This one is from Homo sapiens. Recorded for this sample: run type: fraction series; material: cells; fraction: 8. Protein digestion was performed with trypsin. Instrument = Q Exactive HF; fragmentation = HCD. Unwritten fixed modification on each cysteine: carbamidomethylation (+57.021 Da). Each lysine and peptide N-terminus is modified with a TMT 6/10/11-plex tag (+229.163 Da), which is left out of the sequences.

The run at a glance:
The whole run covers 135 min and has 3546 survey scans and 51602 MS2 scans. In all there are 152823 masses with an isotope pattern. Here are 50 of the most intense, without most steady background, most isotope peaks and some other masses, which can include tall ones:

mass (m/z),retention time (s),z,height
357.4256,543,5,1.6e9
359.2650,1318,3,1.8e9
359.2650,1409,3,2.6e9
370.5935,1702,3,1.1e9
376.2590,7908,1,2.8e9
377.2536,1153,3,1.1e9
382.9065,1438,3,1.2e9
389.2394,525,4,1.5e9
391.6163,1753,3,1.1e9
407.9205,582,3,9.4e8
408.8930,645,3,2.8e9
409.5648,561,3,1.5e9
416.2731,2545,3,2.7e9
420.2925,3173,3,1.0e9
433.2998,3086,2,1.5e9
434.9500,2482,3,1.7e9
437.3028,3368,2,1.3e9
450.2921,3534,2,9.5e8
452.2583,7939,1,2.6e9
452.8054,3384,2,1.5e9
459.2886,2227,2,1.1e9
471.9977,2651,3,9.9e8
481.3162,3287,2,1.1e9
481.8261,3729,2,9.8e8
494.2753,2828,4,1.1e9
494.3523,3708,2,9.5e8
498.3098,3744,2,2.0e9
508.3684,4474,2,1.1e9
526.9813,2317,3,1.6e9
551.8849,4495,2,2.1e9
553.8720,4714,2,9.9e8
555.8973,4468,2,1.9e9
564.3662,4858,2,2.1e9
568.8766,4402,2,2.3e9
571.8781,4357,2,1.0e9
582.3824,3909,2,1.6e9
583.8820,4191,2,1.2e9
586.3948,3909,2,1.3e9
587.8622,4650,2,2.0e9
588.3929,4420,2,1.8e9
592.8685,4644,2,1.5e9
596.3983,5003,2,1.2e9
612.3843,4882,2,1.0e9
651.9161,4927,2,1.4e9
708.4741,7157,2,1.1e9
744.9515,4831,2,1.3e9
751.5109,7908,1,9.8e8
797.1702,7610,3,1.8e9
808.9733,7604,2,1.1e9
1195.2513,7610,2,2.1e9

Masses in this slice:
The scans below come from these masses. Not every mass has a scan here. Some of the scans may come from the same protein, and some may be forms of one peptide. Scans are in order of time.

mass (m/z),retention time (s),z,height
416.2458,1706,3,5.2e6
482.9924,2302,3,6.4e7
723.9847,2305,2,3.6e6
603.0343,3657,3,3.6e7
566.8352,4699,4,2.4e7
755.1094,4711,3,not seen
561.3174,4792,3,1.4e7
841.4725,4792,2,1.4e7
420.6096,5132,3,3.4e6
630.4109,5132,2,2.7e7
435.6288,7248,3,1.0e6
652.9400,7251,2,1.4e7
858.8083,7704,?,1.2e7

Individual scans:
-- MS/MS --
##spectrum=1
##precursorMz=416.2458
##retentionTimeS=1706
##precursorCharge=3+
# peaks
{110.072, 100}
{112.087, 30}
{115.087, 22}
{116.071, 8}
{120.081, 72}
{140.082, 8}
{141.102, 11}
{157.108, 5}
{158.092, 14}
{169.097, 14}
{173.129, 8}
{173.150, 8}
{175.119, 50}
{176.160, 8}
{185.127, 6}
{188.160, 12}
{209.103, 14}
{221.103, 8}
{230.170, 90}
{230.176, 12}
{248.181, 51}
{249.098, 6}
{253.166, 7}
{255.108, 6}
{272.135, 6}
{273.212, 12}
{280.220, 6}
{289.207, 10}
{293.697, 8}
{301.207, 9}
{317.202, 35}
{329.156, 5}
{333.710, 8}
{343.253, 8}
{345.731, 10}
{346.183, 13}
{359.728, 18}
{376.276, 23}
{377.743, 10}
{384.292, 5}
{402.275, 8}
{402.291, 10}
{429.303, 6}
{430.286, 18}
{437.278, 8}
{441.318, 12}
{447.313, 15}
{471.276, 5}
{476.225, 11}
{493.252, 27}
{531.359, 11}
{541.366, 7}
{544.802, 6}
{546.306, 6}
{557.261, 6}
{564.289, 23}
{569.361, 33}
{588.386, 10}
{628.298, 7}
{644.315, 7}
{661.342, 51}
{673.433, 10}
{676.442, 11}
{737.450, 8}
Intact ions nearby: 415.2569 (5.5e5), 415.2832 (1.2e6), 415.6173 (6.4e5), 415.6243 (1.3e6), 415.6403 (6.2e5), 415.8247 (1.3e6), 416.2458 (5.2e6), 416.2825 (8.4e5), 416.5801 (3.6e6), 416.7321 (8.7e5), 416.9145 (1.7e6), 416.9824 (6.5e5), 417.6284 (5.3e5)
Peak annotations: 175.119 y1 +R, 346.183 y3 +GN, 493.252 y4 +F, 564.289 y5 +A, 661.342 y6 +P, 317.202 b1 +S, 430.286 b2 +L, 293.697 b3^2 +R, 377.743 b5^2 +PA, 157.108 y1-H2O, 158.092 y1-NH3, 272.135 y2-NH3, 329.156 y3-NH3, 476.225 y4-NH3, 644.315 y6-NH3, 569.361 b3-NH3, 333.710 b4-NH3^2, 737.450 b5-NH3, 471.276 b7-NH3^2, 289.207 a1, 402.291 a2, 112.087 immonium R-NH3, 120.081 immonium F, 230.170 whole tag
Rank 1: SLRPAFGNR
Confidence: 99%
Protein: Carbohydrate sulfotransferase 13 (CHST13, Q8NET6)

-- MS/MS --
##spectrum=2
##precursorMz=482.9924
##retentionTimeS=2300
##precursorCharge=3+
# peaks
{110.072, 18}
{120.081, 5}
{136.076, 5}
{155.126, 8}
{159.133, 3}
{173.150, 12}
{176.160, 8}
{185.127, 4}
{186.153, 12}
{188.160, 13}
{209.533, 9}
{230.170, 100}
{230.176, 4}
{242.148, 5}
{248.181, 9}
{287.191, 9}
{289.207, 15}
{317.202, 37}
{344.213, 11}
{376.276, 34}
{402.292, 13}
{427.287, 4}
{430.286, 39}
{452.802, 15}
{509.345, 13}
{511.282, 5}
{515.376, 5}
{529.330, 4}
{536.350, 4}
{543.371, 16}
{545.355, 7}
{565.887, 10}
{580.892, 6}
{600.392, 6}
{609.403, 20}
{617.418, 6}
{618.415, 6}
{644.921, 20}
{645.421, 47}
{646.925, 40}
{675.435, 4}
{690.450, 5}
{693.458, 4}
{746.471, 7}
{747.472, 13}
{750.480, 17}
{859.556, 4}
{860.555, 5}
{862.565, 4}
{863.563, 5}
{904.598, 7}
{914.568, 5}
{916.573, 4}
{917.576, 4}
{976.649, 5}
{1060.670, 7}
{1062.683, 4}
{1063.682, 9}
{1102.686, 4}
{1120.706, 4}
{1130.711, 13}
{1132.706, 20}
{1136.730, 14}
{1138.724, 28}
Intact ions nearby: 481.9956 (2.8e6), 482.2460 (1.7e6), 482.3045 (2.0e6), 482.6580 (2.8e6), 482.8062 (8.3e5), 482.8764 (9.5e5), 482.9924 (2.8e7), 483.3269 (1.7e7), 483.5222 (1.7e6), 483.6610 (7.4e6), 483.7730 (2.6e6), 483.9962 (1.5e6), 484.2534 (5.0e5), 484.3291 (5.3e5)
Peak annotations: 376.276 y1 +K, 904.598 y4 +GNK, 452.802 y4^2, 509.345 y5^2 +L, 565.887 y6^2 +I, 317.202 b1 +S, 430.286 b2 +I, 543.371 b3 +L, 600.392 b4 +G, 536.350 b6^2 +NK, 289.207 a1, 402.292 a2, 515.376 a3, 529.330 internal GNK, 230.170 whole tag
Rank 1: SILGNKK
Confidence: 98%
Protein: Zinc finger protein 132 (ZNF132, P52740)

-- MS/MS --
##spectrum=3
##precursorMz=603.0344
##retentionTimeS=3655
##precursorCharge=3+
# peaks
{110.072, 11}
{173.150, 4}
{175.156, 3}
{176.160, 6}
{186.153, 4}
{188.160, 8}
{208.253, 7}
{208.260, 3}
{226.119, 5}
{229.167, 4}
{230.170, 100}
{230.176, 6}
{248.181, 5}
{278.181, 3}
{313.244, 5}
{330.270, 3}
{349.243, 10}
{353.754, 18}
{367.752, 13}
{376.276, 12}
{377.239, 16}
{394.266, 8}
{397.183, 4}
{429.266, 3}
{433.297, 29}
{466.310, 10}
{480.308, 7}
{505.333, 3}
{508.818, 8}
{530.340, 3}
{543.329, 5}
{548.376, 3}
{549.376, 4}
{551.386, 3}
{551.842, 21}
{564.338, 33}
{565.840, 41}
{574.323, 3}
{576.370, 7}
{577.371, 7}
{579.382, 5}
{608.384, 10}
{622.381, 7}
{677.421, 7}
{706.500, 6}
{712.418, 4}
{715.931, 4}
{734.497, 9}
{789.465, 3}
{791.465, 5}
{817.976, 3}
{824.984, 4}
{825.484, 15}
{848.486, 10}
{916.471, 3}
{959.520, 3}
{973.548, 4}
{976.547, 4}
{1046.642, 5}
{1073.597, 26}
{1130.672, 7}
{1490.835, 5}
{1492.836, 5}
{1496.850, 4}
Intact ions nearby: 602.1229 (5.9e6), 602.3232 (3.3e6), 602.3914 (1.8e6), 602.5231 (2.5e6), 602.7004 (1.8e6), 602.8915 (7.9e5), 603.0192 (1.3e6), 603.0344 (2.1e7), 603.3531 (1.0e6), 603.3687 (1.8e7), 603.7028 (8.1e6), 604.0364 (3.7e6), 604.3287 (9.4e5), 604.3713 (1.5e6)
Peak annotations: 376.276 y1 +K, 433.297 y2 +G, 564.338 y3 +M, 677.421 y4 +I, 791.465 y5 +N, 848.486 y6 +G, 976.547 y7 +Q, 1073.597 y8 +P, 715.931 y9^2 +K, 377.239 b1 +F, 734.497 b2 +K, 367.752 b2^2, 480.308 b4^2 +PQ, 508.818 b5^2 +G, 1130.672 b6 +N, 565.840 b6^2, 622.381 b7^2 +I, 959.520 y7-NH3, 349.243 a1, 706.500 a2, 226.119 internal PQ, 397.183 internal PQGN, 230.170 whole tag
Rank 1: FKPQGNIMGK
Confidence: 99%
Protein: Solute carrier family 15 member 1 (SLC15A1, P46059)

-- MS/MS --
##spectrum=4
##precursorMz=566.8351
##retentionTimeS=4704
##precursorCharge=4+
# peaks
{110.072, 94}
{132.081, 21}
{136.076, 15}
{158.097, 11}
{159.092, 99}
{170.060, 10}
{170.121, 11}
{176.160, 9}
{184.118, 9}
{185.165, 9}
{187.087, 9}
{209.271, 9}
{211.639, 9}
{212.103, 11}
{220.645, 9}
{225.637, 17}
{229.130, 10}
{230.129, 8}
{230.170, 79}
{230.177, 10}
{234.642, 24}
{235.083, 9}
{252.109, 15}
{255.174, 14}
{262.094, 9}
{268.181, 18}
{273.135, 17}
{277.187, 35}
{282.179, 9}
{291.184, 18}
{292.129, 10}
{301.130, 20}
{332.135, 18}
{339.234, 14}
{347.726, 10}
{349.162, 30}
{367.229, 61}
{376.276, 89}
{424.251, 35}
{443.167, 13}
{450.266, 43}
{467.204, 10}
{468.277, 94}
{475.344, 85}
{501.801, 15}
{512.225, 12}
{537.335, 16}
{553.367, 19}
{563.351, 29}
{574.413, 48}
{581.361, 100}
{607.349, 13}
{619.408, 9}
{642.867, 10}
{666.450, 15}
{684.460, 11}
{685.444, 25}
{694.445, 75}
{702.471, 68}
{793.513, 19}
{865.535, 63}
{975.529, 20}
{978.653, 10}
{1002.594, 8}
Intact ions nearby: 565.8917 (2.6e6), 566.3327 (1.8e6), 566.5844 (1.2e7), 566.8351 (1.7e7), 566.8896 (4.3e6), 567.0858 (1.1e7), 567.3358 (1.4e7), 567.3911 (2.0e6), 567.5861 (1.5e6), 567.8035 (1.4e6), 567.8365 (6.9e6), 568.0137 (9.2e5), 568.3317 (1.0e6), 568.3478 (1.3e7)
Peak annotations: 376.276 y1 +K, 475.344 y2 +V, 574.413 y3 +V, 702.471 y4 +Q, 865.535 y5 +Y, 1002.594 y6 +H, 501.801 y6^2, 607.349 y8^2 +PN, 642.867 y9^2 +A, 367.229 b1 +H, 184.118 b1^2, 468.277 b2 +T, 234.642 b2^2, 581.361 b3 +L, 291.184 b3^2, 694.445 b4 +L, 347.726 b4^2, 793.513 b5 +V, 684.460 y4-H2O, 685.444 y4-NH3, 450.266 b2-H2O, 225.637 b2-H2O^2, 563.351 b3-H2O, 282.179 b3-H2O^2, 339.234 a1, 553.367 a3, 666.450 a4, 212.103 internal PN, 252.109 internal NH, 273.135 internal HY-CO, 292.129 internal YQ, 301.130 internal HY, 349.162 internal PNH, 512.225 internal PNHY, 110.072 immonium H, 136.076 immonium Y, 159.092 immonium W, 230.170 whole tag
Rank 1: HTLLVWAPNHYQVVK via the M+1 peak
Confidence: 99%
Protein: Solute carrier family 15 member 1 (SLC15A1, P46059)

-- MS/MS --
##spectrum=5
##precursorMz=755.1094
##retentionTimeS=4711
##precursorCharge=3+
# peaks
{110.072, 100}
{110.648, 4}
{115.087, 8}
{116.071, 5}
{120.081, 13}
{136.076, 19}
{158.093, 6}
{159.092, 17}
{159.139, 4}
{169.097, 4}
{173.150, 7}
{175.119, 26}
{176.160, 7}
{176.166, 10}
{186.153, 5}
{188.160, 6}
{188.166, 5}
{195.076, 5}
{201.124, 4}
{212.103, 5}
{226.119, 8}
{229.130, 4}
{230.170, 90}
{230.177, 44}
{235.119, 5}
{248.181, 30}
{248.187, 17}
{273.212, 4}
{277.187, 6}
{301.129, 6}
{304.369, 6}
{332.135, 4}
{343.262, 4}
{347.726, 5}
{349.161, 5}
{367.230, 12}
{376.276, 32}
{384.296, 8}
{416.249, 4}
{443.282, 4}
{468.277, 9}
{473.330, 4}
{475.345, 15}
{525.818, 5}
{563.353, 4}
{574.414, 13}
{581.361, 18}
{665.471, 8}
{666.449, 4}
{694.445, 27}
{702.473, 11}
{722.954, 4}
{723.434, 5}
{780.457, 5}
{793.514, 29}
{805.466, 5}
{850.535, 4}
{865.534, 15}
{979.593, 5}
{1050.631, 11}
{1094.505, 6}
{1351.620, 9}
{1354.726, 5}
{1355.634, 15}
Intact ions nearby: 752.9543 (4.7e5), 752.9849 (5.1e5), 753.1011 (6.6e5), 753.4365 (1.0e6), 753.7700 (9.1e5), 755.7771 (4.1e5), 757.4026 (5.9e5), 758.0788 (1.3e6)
Peak annotations: 376.276 y1 +K, 475.345 y2 +V, 574.414 y3 +V, 702.473 y4 +Q, 865.534 y5 +Y, 367.230 b1 +H, 468.277 b2 +T, 581.361 b3 +L, 694.445 b4 +L, 347.726 b4^2, 793.514 b5 +V, 979.593 b6 +W, 1050.631 b7 +A, 525.818 b7^2, 563.353 b3-H2O, 666.449 a4, 169.097 internal AP, 212.103 internal PN, 301.129 internal HY, 349.161 internal PNH, 110.072 immonium H, 136.076 immonium Y, 159.092 immonium W, 230.170 whole tag
Rank 1: HTLLVWAPNHYQVVK
Confidence: 99%
Protein: Solute carrier family 15 member 1 (SLC15A1, P46059)

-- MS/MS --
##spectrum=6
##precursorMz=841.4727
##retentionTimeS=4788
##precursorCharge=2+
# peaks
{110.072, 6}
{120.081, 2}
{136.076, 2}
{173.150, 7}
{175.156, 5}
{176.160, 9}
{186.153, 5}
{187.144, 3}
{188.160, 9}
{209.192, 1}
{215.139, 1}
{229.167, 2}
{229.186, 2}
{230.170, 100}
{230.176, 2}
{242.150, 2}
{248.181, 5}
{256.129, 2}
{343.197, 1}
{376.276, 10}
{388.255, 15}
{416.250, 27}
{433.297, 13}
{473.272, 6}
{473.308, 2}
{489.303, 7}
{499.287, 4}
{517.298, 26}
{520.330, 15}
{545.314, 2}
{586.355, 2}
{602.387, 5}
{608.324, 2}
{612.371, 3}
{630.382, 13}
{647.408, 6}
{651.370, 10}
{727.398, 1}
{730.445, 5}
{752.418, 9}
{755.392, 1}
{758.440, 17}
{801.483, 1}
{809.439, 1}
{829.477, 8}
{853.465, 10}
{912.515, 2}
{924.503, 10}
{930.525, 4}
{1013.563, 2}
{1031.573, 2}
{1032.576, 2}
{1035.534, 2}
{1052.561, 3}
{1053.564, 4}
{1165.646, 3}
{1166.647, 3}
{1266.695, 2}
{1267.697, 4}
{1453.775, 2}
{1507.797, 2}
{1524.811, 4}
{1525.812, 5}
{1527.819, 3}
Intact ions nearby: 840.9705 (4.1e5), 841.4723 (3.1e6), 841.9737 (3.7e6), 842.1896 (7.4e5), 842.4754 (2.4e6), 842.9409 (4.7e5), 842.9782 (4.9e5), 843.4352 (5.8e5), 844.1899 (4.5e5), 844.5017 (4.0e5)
Peak annotations: 376.276 y1 +K, 433.297 y2 +G, 520.330 y3 +S, 651.370 y4 +M, 752.418 y5 +T, 853.465 y6 +T, 924.503 y7 +A, 1052.561 y8 +Q, 1165.646 y9 +L, 1266.695 y10 +T, 416.250 b1 +W, 517.298 b2 +T, 630.382 b3 +L, 758.440 b4 +Q, 829.477 b5 +A, 930.525 b6 +T, 1031.573 b7 +T, 1035.534 y8-NH3, 499.287 b2-H2O, 612.371 b3-H2O, 912.515 b6-H2O, 1013.563 b7-H2O, 388.255 a1, 489.303 a2, 602.387 a3, 730.445 a4, 801.483 a5, 187.144 internal TL-CO, 215.139 internal TL, 242.150 internal LQ, 343.197 internal TLQ, 230.170 whole tag, 1032.576 b7 13C, 1053.564 y8 13C, 1166.647 y9 13C
Rank 1: WTLQATTMSGK
Confidence: 99%
Protein: Solute carrier family 15 member 1 (SLC15A1, P46059)

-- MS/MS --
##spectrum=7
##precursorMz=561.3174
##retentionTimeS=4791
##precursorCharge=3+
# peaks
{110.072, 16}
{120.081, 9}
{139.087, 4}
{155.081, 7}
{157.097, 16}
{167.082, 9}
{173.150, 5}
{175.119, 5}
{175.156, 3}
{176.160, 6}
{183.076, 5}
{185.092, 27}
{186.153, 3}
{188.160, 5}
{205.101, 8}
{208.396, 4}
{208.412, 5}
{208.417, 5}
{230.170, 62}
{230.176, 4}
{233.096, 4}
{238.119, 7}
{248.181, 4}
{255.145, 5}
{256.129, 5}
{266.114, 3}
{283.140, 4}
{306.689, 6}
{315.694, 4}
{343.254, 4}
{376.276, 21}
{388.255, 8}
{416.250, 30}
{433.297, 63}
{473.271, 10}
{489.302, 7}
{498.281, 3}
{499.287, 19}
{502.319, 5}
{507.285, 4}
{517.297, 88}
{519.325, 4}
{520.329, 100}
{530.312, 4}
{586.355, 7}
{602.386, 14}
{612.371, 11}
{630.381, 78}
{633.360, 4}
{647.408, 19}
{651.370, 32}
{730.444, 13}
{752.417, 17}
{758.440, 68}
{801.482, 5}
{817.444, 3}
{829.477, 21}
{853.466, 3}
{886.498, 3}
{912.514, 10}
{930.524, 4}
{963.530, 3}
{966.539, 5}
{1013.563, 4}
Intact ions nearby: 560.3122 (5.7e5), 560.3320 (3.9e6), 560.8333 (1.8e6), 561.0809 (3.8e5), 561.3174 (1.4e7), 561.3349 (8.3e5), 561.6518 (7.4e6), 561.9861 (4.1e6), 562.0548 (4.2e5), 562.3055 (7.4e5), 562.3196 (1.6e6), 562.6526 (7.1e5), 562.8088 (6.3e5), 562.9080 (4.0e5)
Same neutral mass as scan 6, at another charge and at about the same time. Recurring here: scan 6's b5, b6, y1, y2, y3, y4, y5 and y6.
Peak annotations: 376.276 y1 +K, 433.297 y2 +G, 520.329 y3 +S, 651.370 y4 +M, 752.417 y5 +T, 853.466 y6 +T, 416.250 b1 +W, 517.297 b2 +T, 630.381 b3 +L, 758.440 b4 +Q, 829.477 b5 +A, 930.524 b6 +T, 502.319 y3-H2O, 633.360 y4-H2O, 499.287 b2-H2O, 612.371 b3-H2O, 912.514 b6-H2O, 1013.563 b7-H2O, 388.255 a1, 489.302 a2, 602.386 a3, 730.444 a4, 801.482 a5, 205.101 internal TM-CO, 233.096 internal TM, 230.170 whole tag
Rank 1: WTLQATTMSGK
Confidence: 99%
Protein: Solute carrier family 15 member 1 (SLC15A1, P46059)

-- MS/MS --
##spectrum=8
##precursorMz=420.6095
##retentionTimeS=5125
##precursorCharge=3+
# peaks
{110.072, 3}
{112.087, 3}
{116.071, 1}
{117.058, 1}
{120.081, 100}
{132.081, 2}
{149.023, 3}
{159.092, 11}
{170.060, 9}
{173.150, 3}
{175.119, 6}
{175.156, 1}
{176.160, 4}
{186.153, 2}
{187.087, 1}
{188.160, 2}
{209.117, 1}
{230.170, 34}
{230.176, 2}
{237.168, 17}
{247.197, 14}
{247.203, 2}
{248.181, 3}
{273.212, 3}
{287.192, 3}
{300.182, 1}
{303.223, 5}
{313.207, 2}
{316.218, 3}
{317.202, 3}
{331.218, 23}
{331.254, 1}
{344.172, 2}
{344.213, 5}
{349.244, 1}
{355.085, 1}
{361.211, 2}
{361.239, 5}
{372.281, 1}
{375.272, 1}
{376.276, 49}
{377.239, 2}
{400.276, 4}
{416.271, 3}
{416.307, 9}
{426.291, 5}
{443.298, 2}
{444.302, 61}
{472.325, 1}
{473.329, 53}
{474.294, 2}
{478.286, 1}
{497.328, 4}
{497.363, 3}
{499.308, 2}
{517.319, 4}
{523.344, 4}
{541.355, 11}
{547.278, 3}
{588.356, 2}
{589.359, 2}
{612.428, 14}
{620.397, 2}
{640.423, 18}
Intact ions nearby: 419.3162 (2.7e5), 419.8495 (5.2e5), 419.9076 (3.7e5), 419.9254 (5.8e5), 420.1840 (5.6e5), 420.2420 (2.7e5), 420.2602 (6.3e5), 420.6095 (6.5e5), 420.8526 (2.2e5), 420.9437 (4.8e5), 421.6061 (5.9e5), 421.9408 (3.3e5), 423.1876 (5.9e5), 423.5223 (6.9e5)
Peak annotations: 376.276 y1 +K, 473.329 y2 +P, 237.168 y2^2, 620.397 y3 +F, 331.218 b1 +T, 444.302 b2 +L, 541.355 b3 +P, 640.423 b4 +V, 426.291 b2-H2O, 523.344 b3-H2O, 303.223 a1, 416.307 a2, 612.428 a4, 120.081 immonium F, 230.170 whole tag
Rank 1: TLPVFPK
Confidence: 98%
Protein: Solute carrier family 15 member 1 (SLC15A1, P46059)

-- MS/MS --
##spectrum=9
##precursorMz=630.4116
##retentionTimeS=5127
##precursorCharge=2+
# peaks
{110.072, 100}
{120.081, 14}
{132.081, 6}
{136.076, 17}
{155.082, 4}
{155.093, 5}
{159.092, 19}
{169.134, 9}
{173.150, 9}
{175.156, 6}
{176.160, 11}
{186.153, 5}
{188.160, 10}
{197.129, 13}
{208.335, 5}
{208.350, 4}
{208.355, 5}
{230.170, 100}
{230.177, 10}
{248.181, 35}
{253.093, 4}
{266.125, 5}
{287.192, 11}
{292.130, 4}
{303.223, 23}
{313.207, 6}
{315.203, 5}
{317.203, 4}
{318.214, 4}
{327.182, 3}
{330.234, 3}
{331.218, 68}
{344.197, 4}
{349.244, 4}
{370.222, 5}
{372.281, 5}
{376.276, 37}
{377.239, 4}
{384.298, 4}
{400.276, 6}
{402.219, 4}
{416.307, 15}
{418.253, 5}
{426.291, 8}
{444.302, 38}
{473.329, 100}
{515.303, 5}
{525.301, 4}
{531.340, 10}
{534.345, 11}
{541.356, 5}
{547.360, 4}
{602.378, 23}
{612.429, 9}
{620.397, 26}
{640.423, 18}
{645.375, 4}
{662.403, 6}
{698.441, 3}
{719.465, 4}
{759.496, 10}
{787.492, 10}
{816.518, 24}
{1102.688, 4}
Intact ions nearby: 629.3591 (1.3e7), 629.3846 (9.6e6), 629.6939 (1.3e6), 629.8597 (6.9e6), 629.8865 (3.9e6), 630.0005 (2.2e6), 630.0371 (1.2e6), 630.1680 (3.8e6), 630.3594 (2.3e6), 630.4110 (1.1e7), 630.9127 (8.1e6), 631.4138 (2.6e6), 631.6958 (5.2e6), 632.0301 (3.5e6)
The same neutral mass as scan 8, in a different charge state and at about the same time. Shared peaks include scan 8's b1, b2, b3, b4, y1, y2 and y3.
Peak annotations: 376.276 y1 +K, 473.329 y2 +P, 620.397 y3 +F, 719.465 y4 +V, 816.518 y5 +P, 331.218 b1 +T, 444.302 b2 +L, 541.356 b3 +P, 640.423 b4 +V, 787.492 b5 +F, 426.291 b2-H2O, 303.223 a1, 416.307 a2, 612.429 a4, 759.496 a5, 169.134 internal PV-CO, 197.129 internal PV, 344.197 internal PVF, 120.081 immonium F, 230.170 whole tag
Rank 1: TLPVFPK
Confidence: 99%
Protein: Solute carrier family 15 member 1 (SLC15A1, P46059)

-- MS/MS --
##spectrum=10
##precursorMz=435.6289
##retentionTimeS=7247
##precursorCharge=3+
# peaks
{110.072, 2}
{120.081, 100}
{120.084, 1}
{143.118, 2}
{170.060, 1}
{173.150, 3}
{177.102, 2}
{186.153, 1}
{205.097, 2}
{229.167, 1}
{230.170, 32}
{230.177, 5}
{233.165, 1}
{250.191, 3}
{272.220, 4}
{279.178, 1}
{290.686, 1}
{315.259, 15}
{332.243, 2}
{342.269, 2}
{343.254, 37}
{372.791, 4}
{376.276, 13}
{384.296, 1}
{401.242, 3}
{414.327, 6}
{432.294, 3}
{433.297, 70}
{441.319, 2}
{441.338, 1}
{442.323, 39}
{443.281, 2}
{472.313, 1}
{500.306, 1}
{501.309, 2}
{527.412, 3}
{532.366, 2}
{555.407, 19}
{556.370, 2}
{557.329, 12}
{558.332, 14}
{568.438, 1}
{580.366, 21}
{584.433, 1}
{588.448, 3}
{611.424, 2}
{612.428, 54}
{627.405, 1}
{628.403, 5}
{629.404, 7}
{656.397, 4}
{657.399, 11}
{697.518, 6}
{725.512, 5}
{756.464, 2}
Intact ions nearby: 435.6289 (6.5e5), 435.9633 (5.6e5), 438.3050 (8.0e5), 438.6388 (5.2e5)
Peak annotations: 376.276 y1 +K, 433.297 y2 +G, 580.366 y3 +F, 290.686 y3^2, 343.254 b1 +I, 442.323 b2 +V, 555.407 b3 +I, 612.428 b4 +G, 725.512 b5 +L, 315.259 a1, 414.327 a2, 527.412 a3, 584.433 a4, 697.518 a5, 177.102 internal FG-CO, 205.097 internal FG, 120.081 immonium F, 230.170 whole tag
Rank 1: IVIGLFGK
Confidence: 99%
Protein: Peptidyl-prolyl cis-trans isomerase C (PPIC, P45877)

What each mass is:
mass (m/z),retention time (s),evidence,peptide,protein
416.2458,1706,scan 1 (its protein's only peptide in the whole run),SLRPAFGNR,CHST13 (rests on one peptide)
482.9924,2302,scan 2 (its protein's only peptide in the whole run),SILGNKK,ZNF132 (rests on one peptide)
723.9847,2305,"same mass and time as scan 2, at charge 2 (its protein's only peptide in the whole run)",SILGNKK,ZNF132 (rests on one peptide)
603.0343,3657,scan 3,FKPQGNIMGK,SLC15A1
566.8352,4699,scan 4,HTLLVWAPNHYQVVK via the M+1 peak,SLC15A1
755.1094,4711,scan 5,HTLLVWAPNHYQVVK,SLC15A1
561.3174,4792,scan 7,WTLQATTMSGK,SLC15A1
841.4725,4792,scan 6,WTLQATTMSGK,SLC15A1
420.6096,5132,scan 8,TLPVFPK,SLC15A1
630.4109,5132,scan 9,TLPVFPK,SLC15A1
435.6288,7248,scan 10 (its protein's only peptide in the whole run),IVIGLFGK,PPIC (rests on one peptide)
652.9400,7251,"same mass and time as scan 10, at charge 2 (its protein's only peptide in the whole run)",IVIGLFGK,PPIC (rests on one peptide)
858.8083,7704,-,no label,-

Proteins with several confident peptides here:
- Scans 3, 4, 5, 6, 7, 8 and 9: 4 peptides of Solute carrier family 15 member 1 (SLC15A1, P46059). These scans cover residues 226-235, 304-314, 385-391 and 460-474 of its 708 residues.